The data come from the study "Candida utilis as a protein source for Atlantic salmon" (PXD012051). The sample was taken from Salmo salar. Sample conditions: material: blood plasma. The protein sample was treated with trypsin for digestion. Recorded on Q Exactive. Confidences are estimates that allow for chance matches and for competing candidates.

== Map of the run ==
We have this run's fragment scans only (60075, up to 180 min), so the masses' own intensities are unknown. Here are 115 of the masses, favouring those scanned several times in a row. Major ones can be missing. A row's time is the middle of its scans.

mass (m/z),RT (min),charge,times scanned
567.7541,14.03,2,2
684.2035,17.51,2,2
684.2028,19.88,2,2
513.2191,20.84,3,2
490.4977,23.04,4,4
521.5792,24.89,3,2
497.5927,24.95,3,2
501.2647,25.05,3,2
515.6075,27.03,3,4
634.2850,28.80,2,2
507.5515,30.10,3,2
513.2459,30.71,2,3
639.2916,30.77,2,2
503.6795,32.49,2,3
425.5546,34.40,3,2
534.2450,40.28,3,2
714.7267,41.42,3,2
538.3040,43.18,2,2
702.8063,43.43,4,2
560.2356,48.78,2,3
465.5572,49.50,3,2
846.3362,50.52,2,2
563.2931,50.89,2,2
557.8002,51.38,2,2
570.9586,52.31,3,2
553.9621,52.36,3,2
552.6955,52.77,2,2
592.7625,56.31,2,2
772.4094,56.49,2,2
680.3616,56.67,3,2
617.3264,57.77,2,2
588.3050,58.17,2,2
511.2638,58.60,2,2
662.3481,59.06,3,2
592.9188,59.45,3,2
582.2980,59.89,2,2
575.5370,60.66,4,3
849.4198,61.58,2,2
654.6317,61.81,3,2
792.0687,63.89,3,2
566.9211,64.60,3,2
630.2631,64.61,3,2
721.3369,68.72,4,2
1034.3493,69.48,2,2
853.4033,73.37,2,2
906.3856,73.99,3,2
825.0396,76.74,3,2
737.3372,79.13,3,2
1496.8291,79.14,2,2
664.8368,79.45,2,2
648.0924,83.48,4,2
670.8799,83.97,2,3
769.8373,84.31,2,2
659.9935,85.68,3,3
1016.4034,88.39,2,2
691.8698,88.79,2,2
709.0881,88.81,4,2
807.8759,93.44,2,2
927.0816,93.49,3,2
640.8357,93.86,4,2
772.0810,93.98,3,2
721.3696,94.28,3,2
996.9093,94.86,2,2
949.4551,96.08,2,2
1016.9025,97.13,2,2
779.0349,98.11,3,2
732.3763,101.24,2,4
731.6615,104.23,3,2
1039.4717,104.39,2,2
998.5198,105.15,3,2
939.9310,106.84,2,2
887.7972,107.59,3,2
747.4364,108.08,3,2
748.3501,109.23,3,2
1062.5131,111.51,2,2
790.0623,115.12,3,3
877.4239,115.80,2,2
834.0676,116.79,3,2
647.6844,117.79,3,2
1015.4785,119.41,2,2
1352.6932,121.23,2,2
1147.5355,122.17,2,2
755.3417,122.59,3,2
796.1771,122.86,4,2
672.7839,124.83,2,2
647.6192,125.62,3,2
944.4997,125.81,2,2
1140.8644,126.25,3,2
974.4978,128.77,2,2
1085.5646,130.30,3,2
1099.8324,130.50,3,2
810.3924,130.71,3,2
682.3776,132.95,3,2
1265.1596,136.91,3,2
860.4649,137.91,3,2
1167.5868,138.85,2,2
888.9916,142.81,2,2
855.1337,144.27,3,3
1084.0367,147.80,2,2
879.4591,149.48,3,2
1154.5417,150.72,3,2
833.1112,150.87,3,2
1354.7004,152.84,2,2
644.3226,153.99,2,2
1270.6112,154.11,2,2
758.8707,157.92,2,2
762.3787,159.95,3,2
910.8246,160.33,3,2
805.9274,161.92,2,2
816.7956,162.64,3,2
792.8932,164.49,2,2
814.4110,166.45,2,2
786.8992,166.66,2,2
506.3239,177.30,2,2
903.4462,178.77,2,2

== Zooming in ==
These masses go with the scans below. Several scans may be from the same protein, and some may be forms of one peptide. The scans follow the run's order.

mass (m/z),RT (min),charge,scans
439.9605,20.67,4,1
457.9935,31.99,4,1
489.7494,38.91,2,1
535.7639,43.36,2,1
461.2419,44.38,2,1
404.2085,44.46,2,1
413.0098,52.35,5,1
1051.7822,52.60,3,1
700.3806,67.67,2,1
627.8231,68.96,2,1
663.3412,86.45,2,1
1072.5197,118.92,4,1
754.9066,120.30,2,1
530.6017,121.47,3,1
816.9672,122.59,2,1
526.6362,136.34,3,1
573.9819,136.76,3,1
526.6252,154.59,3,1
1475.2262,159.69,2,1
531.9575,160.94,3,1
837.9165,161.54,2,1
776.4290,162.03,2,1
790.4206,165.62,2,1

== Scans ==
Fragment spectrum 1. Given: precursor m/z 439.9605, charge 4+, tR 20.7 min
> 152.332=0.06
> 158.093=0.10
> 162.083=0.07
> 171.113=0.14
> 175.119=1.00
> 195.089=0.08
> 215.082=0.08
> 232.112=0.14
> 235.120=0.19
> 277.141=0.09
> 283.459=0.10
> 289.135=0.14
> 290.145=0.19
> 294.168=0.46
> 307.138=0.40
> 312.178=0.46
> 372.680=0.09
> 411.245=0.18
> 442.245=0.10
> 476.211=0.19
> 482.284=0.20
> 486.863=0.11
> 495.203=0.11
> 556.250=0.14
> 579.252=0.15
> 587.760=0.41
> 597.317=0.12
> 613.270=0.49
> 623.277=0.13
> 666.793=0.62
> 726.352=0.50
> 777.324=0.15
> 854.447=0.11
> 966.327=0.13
Possible identities:
  RHVSC[+57.0215]VEYIHGEDR 0.90
Source protein: A disintegrin and metalloproteinase with thrombospondin motifs 13 (adamts13, A0A1S3NJZ7)
Fragment assignments:
y1-17	158.093
y1	175.119
internal-HG	195.089
b2-17	277.141
y2	290.145
b2	294.168
y5(2+)	307.138
y4	476.211
y5	613.270
b5-17	623.277
y6	726.352

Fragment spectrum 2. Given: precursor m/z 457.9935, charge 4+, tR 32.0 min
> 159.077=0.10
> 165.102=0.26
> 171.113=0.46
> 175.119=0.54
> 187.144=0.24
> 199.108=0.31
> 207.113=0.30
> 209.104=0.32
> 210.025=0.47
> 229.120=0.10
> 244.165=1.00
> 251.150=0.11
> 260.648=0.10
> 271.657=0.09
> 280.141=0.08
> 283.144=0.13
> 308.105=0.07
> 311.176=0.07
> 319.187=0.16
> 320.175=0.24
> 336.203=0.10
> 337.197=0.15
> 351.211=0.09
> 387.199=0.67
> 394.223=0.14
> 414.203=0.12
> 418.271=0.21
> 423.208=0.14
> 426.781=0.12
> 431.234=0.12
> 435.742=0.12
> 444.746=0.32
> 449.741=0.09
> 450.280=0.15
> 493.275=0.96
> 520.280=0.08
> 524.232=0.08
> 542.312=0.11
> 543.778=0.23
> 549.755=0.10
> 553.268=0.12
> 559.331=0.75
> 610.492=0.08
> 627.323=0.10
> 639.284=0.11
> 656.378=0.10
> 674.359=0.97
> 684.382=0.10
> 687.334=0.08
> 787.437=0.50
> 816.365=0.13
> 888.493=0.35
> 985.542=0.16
Possible identities:
  KAHISFC[+57.0215]PTLDQQRK 0.99
Source protein: Inter-alpha-trypsin inhibitor heavy chain H3 (LOC106582936, A0A1S3P3C8)
Fragment assignments:
internal-PT-28	171.113
internal-PT	199.108
internal-AH	209.104
internal-LD	229.120
internal-HI	251.150
b5-17(2+)	260.648
y4-17(2+)	271.657
internal-FC[+57.0215]	308.105
b3-18	319.187
b3-17	320.175
b3	337.197
y6(2+)	394.223
b7-17(2+)	414.203
y7-18(2+)	435.742
y7(2+)	444.746
b4	450.280
y8(2+)	493.275
b5-17	520.280
y4-17	542.312
y4	559.331
y5	674.359
b6	684.382
y6	787.437
y7	888.493
y8	985.542

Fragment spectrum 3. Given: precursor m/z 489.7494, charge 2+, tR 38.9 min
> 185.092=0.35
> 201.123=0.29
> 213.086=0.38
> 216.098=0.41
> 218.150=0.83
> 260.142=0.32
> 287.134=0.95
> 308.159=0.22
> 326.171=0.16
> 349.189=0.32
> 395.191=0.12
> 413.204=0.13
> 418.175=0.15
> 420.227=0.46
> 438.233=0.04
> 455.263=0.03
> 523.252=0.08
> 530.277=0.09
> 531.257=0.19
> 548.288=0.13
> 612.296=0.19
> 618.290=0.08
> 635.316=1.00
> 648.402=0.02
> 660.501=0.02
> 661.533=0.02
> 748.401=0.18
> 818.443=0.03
Possible identities:
  ETISQAMKA 0.99
Source protein: Apolipoprotein A-I isoform X1 (LOC100136573, A0A1S3NQ06)
Fragment assignments:
y2-17	201.123
b2-18	213.086
internal-SQ	216.098
y2	218.150
internal-MK	260.142
internal-SQA	287.134
b3-18	326.171
y3	349.189
b4-18	413.204
internal-SQAM	418.175
y4	420.227
y5-17	531.257
y5	548.288
b6-18	612.296
y6-17	618.290
y6	635.316
y7	748.401

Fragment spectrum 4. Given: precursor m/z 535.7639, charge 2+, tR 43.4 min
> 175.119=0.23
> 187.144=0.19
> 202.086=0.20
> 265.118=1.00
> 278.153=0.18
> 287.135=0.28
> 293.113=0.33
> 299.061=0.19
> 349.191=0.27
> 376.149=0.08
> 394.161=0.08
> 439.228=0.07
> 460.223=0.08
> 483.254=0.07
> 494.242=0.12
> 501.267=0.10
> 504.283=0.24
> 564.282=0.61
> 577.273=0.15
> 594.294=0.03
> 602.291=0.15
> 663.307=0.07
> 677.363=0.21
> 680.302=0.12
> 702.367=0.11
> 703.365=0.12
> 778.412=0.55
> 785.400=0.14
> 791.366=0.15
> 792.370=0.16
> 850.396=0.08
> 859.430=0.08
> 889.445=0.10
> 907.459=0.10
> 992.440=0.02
Possible identities:
  YETISQAMK 0.99
Source protein: Apolipoprotein A-I isoform X1 (LOC100136573, A0A1S3NQ06)
Fragment assignments:
a2	265.118
y2	278.153
internal-SQA	287.135
b2	293.113
y3	349.191
b3-18	376.149
b3	394.161
y4-17	460.223
y5	564.282
y6	677.363
y7	778.412
y8-18	889.445
y8	907.459

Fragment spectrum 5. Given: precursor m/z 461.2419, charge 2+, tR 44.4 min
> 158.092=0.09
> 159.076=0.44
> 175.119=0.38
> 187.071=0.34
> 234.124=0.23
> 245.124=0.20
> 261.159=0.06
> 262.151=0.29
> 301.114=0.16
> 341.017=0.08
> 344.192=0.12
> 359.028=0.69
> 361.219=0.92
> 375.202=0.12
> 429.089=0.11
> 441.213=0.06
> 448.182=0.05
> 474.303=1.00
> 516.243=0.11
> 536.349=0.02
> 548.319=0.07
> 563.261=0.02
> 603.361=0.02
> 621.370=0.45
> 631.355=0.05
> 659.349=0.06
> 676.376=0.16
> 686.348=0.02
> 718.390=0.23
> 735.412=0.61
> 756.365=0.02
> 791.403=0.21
Possible identities:
  GENFIVSR 0.99
Source protein: A disintegrin and metalloproteinase with thrombospondin motifs 13 (adamts13, A0A1S3NJZ7)
Fragment assignments:
y1-17	158.092
a2	159.076
y1	175.119
b2	187.071
y2-17	245.124
internal-FI	261.159
y2	262.151
b3	301.114
y3-17	344.192
y3	361.219
internal-NFI	375.202
b4	448.182
y4	474.303
y5-18	603.361
y5	621.370
y6-17	718.390
y6	735.412

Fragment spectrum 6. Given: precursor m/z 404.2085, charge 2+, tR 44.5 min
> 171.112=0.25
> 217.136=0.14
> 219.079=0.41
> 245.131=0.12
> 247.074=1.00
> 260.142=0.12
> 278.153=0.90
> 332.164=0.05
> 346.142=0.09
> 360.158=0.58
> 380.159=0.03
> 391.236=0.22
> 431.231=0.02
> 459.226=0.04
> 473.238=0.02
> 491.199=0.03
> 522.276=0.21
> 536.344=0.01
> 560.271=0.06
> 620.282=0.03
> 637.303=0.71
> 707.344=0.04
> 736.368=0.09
Possible identities:
  AVDMIMK 0.98
Source protein: Inter-alpha-trypsin inhibitor heavy chain H3 (LOC106582936, A0A1S3P3C8)
Fragment assignments:
b2	171.112
internal-MI-28	217.136
internal-DM-28	219.079
internal-MI	245.131
internal-DM	247.074
y2-18	260.142
y2	278.153
internal-VDM	346.142
internal-DMI	360.158
y3	391.236
internal-VDMI	459.226
internal-DMIM	491.199
y4	522.276
y5-17	620.282
y5	637.303
y6	736.368

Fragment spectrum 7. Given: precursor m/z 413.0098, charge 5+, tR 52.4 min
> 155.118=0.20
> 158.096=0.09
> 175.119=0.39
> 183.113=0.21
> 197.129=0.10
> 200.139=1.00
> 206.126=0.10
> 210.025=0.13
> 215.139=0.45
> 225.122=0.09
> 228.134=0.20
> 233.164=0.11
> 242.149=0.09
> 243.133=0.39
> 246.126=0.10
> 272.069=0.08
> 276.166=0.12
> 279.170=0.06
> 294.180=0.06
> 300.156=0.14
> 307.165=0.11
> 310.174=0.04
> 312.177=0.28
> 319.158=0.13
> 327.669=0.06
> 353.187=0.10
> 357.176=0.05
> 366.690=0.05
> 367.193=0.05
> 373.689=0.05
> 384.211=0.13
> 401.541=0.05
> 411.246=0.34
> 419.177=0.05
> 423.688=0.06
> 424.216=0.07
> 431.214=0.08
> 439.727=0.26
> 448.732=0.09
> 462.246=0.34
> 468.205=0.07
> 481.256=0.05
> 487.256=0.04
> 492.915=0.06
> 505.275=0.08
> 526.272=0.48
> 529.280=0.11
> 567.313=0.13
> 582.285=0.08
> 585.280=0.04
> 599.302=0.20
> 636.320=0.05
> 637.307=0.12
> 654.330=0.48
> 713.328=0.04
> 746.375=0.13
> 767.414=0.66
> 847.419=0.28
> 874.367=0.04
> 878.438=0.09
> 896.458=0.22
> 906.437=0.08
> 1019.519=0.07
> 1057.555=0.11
Possible identities:
  LQC[+57.0215]LAHGSHPITFHWTR 0.99
Source protein: Basement membrane-specific heparan sulfate proteoglycan core protein (LOC106592278, A0ABM3CJF6)
Fragment assignments:
y1	175.119
b2-17	225.122
b2	242.149
y2	276.166
y4(2+)	300.156
y8(3+)	353.187
y5(2+)	373.689
internal-HGSH	419.177
y6(2+)	424.216
y3	462.246
y8(2+)	529.280
y4	599.302
y5	746.375
y6	847.419
y8	1057.555

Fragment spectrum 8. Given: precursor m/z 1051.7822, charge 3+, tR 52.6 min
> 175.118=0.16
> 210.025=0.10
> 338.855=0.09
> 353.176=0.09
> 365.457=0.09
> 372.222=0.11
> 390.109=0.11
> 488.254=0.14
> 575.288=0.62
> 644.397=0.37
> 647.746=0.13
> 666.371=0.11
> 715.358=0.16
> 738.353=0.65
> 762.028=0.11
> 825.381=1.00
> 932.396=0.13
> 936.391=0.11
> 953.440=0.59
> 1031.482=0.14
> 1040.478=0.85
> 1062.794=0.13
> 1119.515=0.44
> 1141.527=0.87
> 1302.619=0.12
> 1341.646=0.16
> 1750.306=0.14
Possible identities:
  SGKVEDVC[+57.0215]GVC[+57.0215]GGDGSSC[+57.0215]SLTSQSYSGGQAR at M+1 0.90
Source protein: A disintegrin and metalloproteinase with thrombospondin motifs 13 (adamts13, A0A1S3NJZ7)
Fragment assignments:
y1	175.118
b4	372.222
internal-C[+57.0215]GGD	390.109
y5	488.254
y6	575.288
b7	715.358
y7	738.353
y8	825.381
b9	932.396
y9	953.440
b10	1031.482
y10	1040.478
y11	1141.527
y13	1341.646

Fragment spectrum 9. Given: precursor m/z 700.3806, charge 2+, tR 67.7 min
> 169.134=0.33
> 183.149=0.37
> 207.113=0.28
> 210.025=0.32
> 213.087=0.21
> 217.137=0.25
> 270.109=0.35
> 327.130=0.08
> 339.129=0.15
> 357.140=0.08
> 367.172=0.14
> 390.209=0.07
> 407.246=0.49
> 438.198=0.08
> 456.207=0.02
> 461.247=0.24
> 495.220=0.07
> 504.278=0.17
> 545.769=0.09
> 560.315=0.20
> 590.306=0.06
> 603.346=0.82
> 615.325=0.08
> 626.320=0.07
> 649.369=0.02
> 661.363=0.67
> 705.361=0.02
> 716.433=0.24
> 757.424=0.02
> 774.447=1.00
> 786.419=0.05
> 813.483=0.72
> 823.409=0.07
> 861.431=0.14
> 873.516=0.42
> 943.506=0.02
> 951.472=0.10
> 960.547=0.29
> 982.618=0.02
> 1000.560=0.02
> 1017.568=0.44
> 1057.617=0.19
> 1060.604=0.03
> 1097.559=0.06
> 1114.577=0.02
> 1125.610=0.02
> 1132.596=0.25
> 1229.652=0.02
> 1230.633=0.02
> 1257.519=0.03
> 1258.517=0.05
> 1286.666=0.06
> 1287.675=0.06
Possible identities:
  IGPDGSVLTVANTR 0.99
Source protein: a variant or close relative of Basement membrane-specific heparan sulfate proteoglycan core protein (LOC106592278, A0ABM3CJF6)
Fragment assignments:
internal-GPD	270.109
internal-GPDG	327.130
internal-PDGS	357.140
y3	390.209
internal-PDGSV	456.207
y4	461.247
y5	560.315
y12(2+)	615.325
b7	626.320
y6	661.363
y7-17	757.424
y7	774.447
y8	873.516
y9	960.547
y10	1017.568
y11-18	1114.577
y11	1132.596
y12	1229.652
y13	1286.666
y13 13C	1287.675

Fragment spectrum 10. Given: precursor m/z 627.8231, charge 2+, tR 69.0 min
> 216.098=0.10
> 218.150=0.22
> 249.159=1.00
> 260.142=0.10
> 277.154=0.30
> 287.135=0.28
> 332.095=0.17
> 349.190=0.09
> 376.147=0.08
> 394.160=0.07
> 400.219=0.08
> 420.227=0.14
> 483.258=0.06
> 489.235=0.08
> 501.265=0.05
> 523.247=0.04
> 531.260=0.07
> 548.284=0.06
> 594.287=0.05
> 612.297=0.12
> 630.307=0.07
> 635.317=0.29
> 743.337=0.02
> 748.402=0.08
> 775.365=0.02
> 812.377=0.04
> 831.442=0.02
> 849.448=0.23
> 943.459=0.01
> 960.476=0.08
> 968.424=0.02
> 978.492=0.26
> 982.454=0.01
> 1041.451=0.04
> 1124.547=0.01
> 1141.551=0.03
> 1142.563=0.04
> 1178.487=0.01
Compared with scan 3, the neutral mass is about 276.15 Da heavier. Recurring here: scan 3's y2, y3, y4, y5, y6 and y7.
Possible identities:
  LYETISQAMKA 0.99
Source protein: Apolipoprotein A-I isoform X1 (LOC100136573, A0A1S3NQ06)
Fragment assignments:
internal-SQ	216.098
y2	218.150
a2	249.159
internal-MK	260.142
b2	277.154
internal-SQA	287.135
y3	349.190
internal-YET-18	376.147
internal-YET	394.160
internal-ISQA	400.219
y4	420.227
b4-18	489.235
y5-17	531.260
y5	548.284
y6	635.317
y7	748.402
y8-18	831.442
y8	849.448
y9-18	960.476
y9	978.492
y10	1141.551
y10 13C	1142.563

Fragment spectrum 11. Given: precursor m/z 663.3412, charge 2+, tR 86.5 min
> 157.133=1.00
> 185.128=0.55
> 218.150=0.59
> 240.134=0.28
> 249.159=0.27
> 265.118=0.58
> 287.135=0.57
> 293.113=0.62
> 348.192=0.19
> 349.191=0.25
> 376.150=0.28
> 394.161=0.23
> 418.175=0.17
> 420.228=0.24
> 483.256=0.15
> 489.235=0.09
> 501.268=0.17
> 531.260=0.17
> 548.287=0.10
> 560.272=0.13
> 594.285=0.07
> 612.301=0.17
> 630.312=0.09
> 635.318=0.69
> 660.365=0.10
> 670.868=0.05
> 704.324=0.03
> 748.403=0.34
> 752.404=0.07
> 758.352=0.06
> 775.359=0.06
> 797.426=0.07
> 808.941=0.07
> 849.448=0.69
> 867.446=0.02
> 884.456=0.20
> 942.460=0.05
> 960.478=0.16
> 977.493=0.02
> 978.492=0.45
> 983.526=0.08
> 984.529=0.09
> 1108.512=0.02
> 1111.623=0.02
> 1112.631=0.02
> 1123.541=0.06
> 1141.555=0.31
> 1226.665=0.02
Against scan 10, the neutral mass is about 71.04 Da heavier. Shared peaks include that scan's y3, y4, y5, y6, y7, y8, y9 and y10. Shifted by that mass: that scan's b2 to 348.192 (b3 here).
Possible identities:
  ALYETISQAMKA 0.99
Source protein: Apolipoprotein A-I isoform X1 (LOC100136573, A0A1S3NQ06)
Fragment assignments:
a2	157.133
b2	185.128
y2	218.150
internal-YE-28	265.118
internal-SQA	287.135
internal-YE	293.113
b3	348.192
y3	349.191
internal-YET-18	376.150
internal-YET	394.161
internal-SQAM	418.175
y4	420.228
y5-17	531.260
y5	548.287
b5-18	560.272
y6	635.318
y7	748.403
y8	849.448
b9	977.493
y9	978.492
y10-18	1123.541
y10	1141.555

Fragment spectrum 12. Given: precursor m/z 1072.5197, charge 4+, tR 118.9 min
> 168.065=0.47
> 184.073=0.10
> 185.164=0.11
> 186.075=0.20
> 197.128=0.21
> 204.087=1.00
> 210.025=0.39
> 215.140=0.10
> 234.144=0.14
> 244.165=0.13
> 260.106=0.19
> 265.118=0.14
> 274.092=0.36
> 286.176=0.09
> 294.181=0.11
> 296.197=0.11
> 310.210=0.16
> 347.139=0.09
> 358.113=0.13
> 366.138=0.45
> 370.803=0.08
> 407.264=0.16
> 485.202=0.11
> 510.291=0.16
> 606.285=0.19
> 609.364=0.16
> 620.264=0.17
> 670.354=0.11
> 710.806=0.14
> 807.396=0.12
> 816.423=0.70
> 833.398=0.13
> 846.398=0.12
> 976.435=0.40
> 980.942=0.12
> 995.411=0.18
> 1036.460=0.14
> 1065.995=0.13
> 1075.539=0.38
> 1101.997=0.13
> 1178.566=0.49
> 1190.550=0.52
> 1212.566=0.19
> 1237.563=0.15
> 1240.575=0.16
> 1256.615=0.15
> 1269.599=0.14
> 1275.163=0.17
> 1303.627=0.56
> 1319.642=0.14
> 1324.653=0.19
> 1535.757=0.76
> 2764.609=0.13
Possible identities:
  YEGGHDVEVDHSLC[+57.0215]SGLFKPPVLVSC[+57.0215]VIDVC[+57.0215]PIGWESK at M+2 0.60
Source protein: A disintegrin and metalloproteinase with thrombospondin motifs 13 (adamts13, A0A1S3NJZ7), if the peptide is right
Fragment assignments:
y2	234.144
a2	265.118
internal-PPV	294.181
internal-PVL	310.210
internal-VSC[+57.0215]	347.139
internal-PPVL	407.264
y5	606.285
b13-18(2+)	710.806
y7	816.423
b23(3+)	846.398
b19(2+)	1065.995
y9	1075.539
y10	1190.550
b22(2+)	1212.566
y11	1303.627

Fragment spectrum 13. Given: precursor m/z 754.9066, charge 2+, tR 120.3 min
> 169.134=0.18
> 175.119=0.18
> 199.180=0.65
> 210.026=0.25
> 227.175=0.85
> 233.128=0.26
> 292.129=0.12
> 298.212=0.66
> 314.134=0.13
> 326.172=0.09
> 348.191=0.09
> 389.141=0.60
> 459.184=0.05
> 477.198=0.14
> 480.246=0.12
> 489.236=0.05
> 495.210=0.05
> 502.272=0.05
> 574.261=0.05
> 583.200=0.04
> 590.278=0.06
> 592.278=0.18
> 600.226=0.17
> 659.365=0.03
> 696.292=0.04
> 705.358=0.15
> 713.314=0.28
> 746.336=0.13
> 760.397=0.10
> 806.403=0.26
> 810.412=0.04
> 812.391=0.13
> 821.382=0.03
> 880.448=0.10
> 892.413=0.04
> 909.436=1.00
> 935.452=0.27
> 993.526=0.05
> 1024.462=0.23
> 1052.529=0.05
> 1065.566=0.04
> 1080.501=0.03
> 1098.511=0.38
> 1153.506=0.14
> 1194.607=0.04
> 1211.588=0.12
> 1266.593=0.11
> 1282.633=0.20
Possible identities:
  LLALYETIS[+27.9949]QAMK 0.80
Source protein: Apolipoprotein A-I isoform X1 (LOC100136573, A0A1S3NQ06), if the peptide is right
Fragment assignments:
a2	199.180
b2	227.175
b3	298.212
internal-ALY	348.191
y5-18	574.261
y5	592.278
y6	705.358
y7	806.403
y8	935.452
y9-18	1080.501
y9	1098.511
y10	1211.588
y11	1282.633

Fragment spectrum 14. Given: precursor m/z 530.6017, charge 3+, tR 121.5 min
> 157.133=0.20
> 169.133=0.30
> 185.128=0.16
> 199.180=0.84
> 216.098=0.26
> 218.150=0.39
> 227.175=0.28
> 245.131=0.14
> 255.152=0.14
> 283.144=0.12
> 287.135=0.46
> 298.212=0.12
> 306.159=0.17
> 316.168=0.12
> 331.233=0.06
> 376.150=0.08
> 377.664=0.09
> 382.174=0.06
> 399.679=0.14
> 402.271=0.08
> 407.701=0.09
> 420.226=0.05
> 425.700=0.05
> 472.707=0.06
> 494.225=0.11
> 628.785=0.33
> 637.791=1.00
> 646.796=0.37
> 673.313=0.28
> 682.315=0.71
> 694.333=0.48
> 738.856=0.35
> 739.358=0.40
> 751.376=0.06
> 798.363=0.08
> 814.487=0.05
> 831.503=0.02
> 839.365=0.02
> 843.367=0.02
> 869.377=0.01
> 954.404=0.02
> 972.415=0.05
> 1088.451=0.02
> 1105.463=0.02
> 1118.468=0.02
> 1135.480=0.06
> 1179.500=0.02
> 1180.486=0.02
Possible identities:
  LLALYETISQAMKA with a calcium ion in place of two protons (+37.947 Da); the site is not settled 0.40
Source protein: Apolipoprotein A-I isoform X1 (LOC100136573, A0A1S3NQ06), if the peptide is right
Fragment assignments:
internal-LA-28	157.133
internal-LA	185.128
a2	199.180
internal-SQ	216.098
y2	218.150
b2	227.175
internal-SQA	287.135
b3	298.212
y4	420.226
y11-18(2+)	637.791
y11(2+)	646.796
y12-18(2+)	673.313
y12(2+)	682.315
y13(2+)	738.856
y13(2+) 13C	739.358
y10	1179.500

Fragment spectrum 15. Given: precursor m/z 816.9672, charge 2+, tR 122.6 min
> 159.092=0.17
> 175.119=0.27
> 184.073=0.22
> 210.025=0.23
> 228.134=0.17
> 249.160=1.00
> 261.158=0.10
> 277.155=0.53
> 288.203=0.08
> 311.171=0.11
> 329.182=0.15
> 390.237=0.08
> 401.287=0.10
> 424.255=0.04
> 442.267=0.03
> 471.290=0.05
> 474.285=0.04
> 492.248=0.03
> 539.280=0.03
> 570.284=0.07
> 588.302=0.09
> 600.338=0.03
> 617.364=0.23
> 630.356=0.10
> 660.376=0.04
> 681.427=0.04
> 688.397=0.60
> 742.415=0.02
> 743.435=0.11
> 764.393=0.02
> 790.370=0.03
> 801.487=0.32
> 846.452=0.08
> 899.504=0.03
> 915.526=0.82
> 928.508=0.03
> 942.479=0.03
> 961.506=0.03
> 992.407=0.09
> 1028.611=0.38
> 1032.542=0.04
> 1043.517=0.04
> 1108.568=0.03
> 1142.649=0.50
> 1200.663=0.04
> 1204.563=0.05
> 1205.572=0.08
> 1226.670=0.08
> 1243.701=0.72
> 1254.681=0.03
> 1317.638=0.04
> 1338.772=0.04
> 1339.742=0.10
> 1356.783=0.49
Possible identities:
  YILTNLNIASELLR 0.99
Source protein: A disintegrin and metalloproteinase with thrombospondin motifs 13 (adamts13, A0A1S3NJZ7)
Fragment assignments:
y1	175.119
internal-NL	228.134
a2	249.160
b2	277.155
y2	288.203
internal-LTN-18	311.171
internal-LTN	329.182
b3	390.237
y3	401.287
internal-ILTN	442.267
b5-17	588.302
y5-17	600.338
y5	617.364
y6	688.397
y7	801.487
y8	915.526
b8-17	928.508
y9	1028.611
y10	1142.649
y11-17	1226.670
y11	1243.701
y12-18	1338.772
y12	1356.783

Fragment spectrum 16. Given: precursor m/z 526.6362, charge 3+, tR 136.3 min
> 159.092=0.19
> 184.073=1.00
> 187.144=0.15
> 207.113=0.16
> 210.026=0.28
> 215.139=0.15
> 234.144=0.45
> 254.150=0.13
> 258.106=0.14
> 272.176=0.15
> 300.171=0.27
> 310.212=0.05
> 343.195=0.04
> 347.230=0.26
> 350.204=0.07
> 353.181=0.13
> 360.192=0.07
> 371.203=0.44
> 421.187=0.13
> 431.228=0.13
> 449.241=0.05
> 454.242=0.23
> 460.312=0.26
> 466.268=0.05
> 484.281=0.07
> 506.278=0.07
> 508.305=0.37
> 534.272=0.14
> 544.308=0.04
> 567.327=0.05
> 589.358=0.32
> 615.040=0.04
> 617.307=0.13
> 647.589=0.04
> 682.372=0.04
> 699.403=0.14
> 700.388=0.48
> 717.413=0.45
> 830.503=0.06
Possible identities:
  LWAYLTIQELLSK 0.99
Source protein: Inter-alpha-trypsin inhibitor heavy chain H3 (LOC106582936, A0A1S3P3C8)
Fragment assignments:
imm W	159.092
internal-LT-28	187.144
internal-LT	215.139
y2	234.144
internal-QE	258.106
a2	272.176
b2	300.171
internal-TIQ	343.195
y3	347.230
y6-18(2+)	350.204
b3	371.203
internal-WAY	421.187
internal-AYLT	449.241
y4	460.312
y8(2+)	466.268
a4	506.278
b4	534.272
y5	589.358
y6-18	699.403
y6-17	700.388
y6	717.413
y7	830.503

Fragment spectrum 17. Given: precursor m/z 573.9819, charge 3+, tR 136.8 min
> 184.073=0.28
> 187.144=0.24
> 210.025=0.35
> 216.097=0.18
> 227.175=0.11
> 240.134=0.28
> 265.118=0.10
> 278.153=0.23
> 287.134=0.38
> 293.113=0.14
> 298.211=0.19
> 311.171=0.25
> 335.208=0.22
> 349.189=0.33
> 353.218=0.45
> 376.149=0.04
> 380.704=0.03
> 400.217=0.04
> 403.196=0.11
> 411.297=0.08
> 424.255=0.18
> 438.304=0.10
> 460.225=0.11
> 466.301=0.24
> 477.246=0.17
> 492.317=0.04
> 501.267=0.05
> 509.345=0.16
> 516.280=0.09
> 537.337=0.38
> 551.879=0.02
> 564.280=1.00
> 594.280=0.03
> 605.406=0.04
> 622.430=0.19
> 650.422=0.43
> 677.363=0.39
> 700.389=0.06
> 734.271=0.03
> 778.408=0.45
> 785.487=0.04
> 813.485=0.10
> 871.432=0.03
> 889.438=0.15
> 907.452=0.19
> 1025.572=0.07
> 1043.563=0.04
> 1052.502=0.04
Relative to scan 4, this peptide measures about 649.41 Da heavier. Shared peaks include that scan's y2, y3, y5, y6, y7 and y8.
Possible identities:
  [-17.0265]-QKLLALYETISQAMK 0.99
Source protein: Apolipoprotein A-I isoform X1 (LOC100136573, A0A1S3NQ06)
Fragment assignments:
internal-SQ	216.097
internal-LL	227.175
b2	240.134
internal-YE-28	265.118
y2	278.153
internal-SQA	287.134
internal-YE	293.113
internal-LLA	298.211
b3-18	335.208
y3	349.189
b3	353.218
y7-18(2+)	380.704
internal-ISQA	400.217
internal-LLAL	411.297
a4	438.304
y4-17	460.225
b4	466.301
y4	477.246
a5	509.345
b5	537.337
y5	564.280
a6	622.430
b6	650.422
y6	677.363
y7	778.408
a7	785.487
b7	813.485
y8-18	889.438
y8	907.452
b9-18	1025.572
y9-18	1052.502

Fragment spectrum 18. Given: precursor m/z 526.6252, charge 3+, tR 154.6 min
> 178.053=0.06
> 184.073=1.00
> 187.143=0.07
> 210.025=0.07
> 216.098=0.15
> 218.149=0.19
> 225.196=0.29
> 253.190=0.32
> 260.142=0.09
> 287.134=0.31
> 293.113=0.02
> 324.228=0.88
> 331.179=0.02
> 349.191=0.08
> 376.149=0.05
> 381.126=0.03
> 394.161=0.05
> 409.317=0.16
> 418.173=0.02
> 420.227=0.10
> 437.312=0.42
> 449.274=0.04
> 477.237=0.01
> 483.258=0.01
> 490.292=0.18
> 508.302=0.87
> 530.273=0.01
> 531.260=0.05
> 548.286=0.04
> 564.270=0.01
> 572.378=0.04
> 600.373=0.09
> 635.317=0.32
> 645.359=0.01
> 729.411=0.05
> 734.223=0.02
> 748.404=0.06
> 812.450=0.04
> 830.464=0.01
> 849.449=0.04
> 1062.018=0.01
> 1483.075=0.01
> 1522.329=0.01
Compared with scan 11, this peptide measures about 252.19 Da heavier. Shared peaks include scan 11's y2, y3, y4, y5, y6, y7 and y8. Moved by the same mass: that scan's b2 to 437.312 (b4 here), b3 to 600.373 (b5 here).
Possible identities:
  [+26.0157]-LLALYETISQAMKA 0.90
Source protein: Apolipoprotein A-I isoform X1 (LOC100136573, A0A1S3NQ06)
Fragment assignments:
internal-SQ	216.098
y2	218.149
a2	225.196
b2	253.190
internal-MK	260.142
internal-SQA	287.134
internal-YE	293.113
b3	324.228
y3-18	331.179
y3	349.191
internal-YET-18	376.149
internal-YET	394.161
a4	409.317
internal-SQAM	418.173
y4	420.227
b4	437.312
internal-ALYE	477.237
y5-17	531.260
y5	548.286
a5	572.378
b5	600.373
y6	635.317
b6	729.411
y7	748.404
b7-18	812.450
b7	830.464
y8	849.449

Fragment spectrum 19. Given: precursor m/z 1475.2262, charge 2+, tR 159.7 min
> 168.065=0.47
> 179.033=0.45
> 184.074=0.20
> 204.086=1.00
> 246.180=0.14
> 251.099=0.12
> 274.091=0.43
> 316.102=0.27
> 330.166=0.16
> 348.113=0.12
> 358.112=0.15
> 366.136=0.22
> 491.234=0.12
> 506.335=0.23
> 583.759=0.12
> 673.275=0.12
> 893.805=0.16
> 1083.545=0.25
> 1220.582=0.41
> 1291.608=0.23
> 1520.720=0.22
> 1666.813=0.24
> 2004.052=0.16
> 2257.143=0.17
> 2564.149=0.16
Possible identities:
  LTDYSLDNFLVEVFAHGFEEDFIVK at M+2 0.85
Source protein: Inter-alpha-trypsin inhibitor heavy chain H3 (LOC106582936, A0A1S3P3C8)
Fragment assignments:
y2	246.180
b3	330.166
y4	506.335
y9	1083.545
y10	1220.582
y11	1291.608
y13-17	1520.720
y14	1666.813

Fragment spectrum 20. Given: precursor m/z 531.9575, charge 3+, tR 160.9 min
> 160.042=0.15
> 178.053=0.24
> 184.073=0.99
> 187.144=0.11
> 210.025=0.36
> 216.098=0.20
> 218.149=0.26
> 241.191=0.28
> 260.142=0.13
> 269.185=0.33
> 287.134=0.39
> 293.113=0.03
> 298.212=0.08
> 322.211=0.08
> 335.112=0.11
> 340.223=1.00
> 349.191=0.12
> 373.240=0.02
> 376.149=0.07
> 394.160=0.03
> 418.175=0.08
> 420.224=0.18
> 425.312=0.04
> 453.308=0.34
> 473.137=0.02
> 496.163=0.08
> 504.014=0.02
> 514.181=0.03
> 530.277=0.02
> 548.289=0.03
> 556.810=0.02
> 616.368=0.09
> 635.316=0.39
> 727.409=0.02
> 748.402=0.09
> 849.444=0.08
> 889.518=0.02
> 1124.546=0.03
Against scan 18, this peptide measures about 16.00 Da heavier. Shared peaks include scan 18's y2, y3, y4, y5, y6, y7 and y8. Shifted by that mass: scan 18's b2 to 269.185, b3 to 340.223, b4 to 453.308, b5 to 616.368.
Possible identities:
  [+42.0106]-LLALYETISQAMKA 0.85
Source protein: Apolipoprotein A-I isoform X1 (LOC100136573, A0A1S3NQ06)
Fragment assignments:
internal-SQ	216.098
y2	218.149
a2	241.191
internal-MK	260.142
b2	269.185
internal-SQA	287.134
internal-YE	293.113
internal-LAL	298.212
b3-18	322.211
b3	340.223
y3	349.191
internal-YET-18	376.149
internal-YET	394.160
internal-SQAM	418.175
y4	420.224
a4	425.312
b4	453.308
y5	548.289
b5	616.368
y6	635.316
b6-18	727.409
y7	748.402
y8	849.444
y10-17	1124.546

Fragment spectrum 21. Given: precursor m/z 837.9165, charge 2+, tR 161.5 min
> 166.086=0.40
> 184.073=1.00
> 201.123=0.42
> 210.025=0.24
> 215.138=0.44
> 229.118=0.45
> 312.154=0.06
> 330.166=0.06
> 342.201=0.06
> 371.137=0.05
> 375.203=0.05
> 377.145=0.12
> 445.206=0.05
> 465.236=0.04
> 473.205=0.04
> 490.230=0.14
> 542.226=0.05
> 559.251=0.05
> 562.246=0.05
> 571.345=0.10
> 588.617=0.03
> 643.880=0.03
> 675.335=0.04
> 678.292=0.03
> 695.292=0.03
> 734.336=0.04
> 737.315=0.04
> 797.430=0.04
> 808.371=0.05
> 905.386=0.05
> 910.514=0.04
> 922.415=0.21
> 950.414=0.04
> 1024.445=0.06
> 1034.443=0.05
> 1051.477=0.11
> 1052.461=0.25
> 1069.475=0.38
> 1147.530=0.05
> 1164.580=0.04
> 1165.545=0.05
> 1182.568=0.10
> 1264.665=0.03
Possible identities:
  LTDYSLDNFLVEVF 0.99
Source protein: Inter-alpha-trypsin inhibitor heavy chain H3 (LOC106582936, A0A1S3P3C8)
Fragment assignments:
y1	166.086
internal-SL	201.123
b2	215.138
internal-LD	229.118
b3-18	312.154
b3	330.166
internal-LVE	342.201
internal-NFL	375.203
internal-DNF	377.145
internal-LDNF	490.230
b5-18	562.246
b6-18	675.335
b7	808.371
b8-17	905.386
b8	922.415
b9-18	1051.477
b9-17	1052.461
b9	1069.475
b10-17	1165.545
b10	1182.568

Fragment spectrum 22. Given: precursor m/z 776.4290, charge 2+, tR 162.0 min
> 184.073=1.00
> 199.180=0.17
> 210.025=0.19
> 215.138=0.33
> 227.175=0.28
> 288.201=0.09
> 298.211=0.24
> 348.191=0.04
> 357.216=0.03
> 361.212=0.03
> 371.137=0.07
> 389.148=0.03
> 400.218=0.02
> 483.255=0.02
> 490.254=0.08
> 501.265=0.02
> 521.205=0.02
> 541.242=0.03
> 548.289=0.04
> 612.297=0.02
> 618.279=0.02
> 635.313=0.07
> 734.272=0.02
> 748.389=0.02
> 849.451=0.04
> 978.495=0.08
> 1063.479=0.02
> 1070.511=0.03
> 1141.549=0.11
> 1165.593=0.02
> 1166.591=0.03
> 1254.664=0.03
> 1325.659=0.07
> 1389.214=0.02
Compared with scan 18, this peptide measures about 26.01 Da lighter. Recurring here: scan 18's y5, y6, y7 and y8. Shifted by that mass: that scan's b2 to 227.175, b3 to 298.211.
Possible identities:
  LLALYETISQAMKA 0.99
Source protein: Apolipoprotein A-I isoform X1 (LOC100136573, A0A1S3NQ06)
Fragment assignments:
a2	199.180
b2	227.175
b3	298.211
internal-ALY	348.191
internal-ISQA	400.218
y5	548.289
y6	635.313
y7	748.389
y8	849.451
y9	978.495
y10	1141.549
y11	1254.664
y12	1325.659

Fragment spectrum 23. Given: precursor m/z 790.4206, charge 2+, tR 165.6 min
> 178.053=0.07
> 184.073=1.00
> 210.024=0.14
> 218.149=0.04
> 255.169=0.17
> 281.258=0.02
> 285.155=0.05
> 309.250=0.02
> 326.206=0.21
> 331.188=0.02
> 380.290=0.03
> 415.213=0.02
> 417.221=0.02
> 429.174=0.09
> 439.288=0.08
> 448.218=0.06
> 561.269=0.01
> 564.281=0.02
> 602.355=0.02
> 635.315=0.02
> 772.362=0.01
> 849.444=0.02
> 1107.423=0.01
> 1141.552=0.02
Relative to scan 22, this peptide measures about 27.98 Da heavier. The peaks in common include scan 22's y6, y8 and y10.
Possible identities:
  [+27.9949]-LLALYETISQAMKA 0.85
Source protein: Apolipoprotein A-I isoform X1 (LOC100136573, A0A1S3NQ06)
Fragment assignments:
y2	218.149
b2	255.169
b3	326.206
b4	439.288
b5	602.355
y6	635.315
y8	849.444
y10	1141.552

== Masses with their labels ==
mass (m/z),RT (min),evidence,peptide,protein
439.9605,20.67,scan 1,RHVSC[+57.0215]VEYIHGEDR,adamts13
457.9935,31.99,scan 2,KAHISFC[+57.0215]PTLDQQRK,Inter-alpha-trypsin inhibitor heavy chain H3 (A0A1S3P3C8)
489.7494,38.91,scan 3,ETISQAMKA,Apolipoprotein A-I isoform X1 (A0A1S3NQ06)
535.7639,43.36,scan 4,YETISQAMK,Apolipoprotein A-I isoform X1 (A0A1S3NQ06)
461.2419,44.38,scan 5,GENFIVSR,adamts13
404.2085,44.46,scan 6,AVDMIMK,Inter-alpha-trypsin inhibitor heavy chain H3 (A0A1S3P3C8)
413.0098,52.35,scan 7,LQC[+57.0215]LAHGSHPITFHWTR,Basement membrane-specific heparan sulfate proteoglycan core protein (A0ABM3CJF6)
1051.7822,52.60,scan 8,SGKVEDVC[+57.0215]GVC[+57.0215]GGDGSSC[+57.0215]SLTSQSYSGGQAR at M+1,adamts13
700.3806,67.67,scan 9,IGPDGSVLTVANTR,a variant or close relative of Basement membrane-specific heparan sulfate proteoglycan core protein (A0ABM3CJF6)
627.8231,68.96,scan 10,LYETISQAMKA,Apolipoprotein A-I isoform X1 (A0A1S3NQ06)
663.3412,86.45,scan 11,ALYETISQAMKA,Apolipoprotein A-I isoform X1 (A0A1S3NQ06)
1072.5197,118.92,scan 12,YEGGHDVEVDHSLC[+57.0215]SGLFKPPVLVSC[+57.0215]VIDVC[+57.0215]PIGWESK at M+2 (uncertain),"adamts13, if the peptide is right"
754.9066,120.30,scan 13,LLALYETIS[+27.9949]QAMK (uncertain),"Apolipoprotein A-I isoform X1 (A0A1S3NQ06), if the peptide is right"
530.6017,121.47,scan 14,"LLALYETISQAMKA plus a calcium ion in place of two protons (+37.947 Da), site not determined (only a guess)","Apolipoprotein A-I isoform X1 (A0A1S3NQ06), if the peptide is right"
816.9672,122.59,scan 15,YILTNLNIASELLR,adamts13
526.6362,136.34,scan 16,LWAYLTIQELLSK,Inter-alpha-trypsin inhibitor heavy chain H3 (A0A1S3P3C8)
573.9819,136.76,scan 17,[-17.0265]-QKLLALYETISQAMK,Apolipoprotein A-I isoform X1 (A0A1S3NQ06)
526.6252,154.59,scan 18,[+26.0157]-LLALYETISQAMKA,Apolipoprotein A-I isoform X1 (A0A1S3NQ06)
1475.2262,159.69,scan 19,LTDYSLDNFLVEVFAHGFEEDFIVK at M+2,Inter-alpha-trypsin inhibitor heavy chain H3 (A0A1S3P3C8)
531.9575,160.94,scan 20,[+42.0106]-LLALYETISQAMKA,Apolipoprotein A-I isoform X1 (A0A1S3NQ06)
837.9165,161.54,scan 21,LTDYSLDNFLVEVF,Inter-alpha-trypsin inhibitor heavy chain H3 (A0A1S3P3C8)
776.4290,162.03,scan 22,LLALYETISQAMKA,Apolipoprotein A-I isoform X1 (A0A1S3NQ06)
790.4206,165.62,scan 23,[+27.9949]-LLALYETISQAMKA,Apolipoprotein A-I isoform X1 (A0A1S3NQ06)

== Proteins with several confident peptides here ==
- Scans 1, 5, 8 and 15: 4 peptides of A disintegrin and metalloproteinase with thrombospondin motifs 13 (adamts13, A0A1S3NJZ7). These scans cover residues 233-246, 618-625, 665-695 and 1165-1178 of its 1555 residues. Scan 12 may belong here too.
- Scans 2, 6, 16, 19 and 21: 5 peptides of Inter-alpha-trypsin inhibitor heavy chain H3 (LOC106582936, A0A1S3P3C8). These scans cover residues 230-244, 379-385, 517-541 and 567-579 of its 910 residues.
- Scans 3, 4, 10, 11, 17, 18, 20, 22 and 23: 6 peptides of Apolipoprotein A-I isoform X1 (LOC100136573, A0A1S3NQ06). These scans cover residues 247-262 of its 262 residues. Scans 13 and 14 may belong here too.
- Scans 7 and 9: 2 peptides of Basement membrane-specific heparan sulfate proteoglycan core protein (LOC106592278, A0ABM3CJF6) or of its close relatives.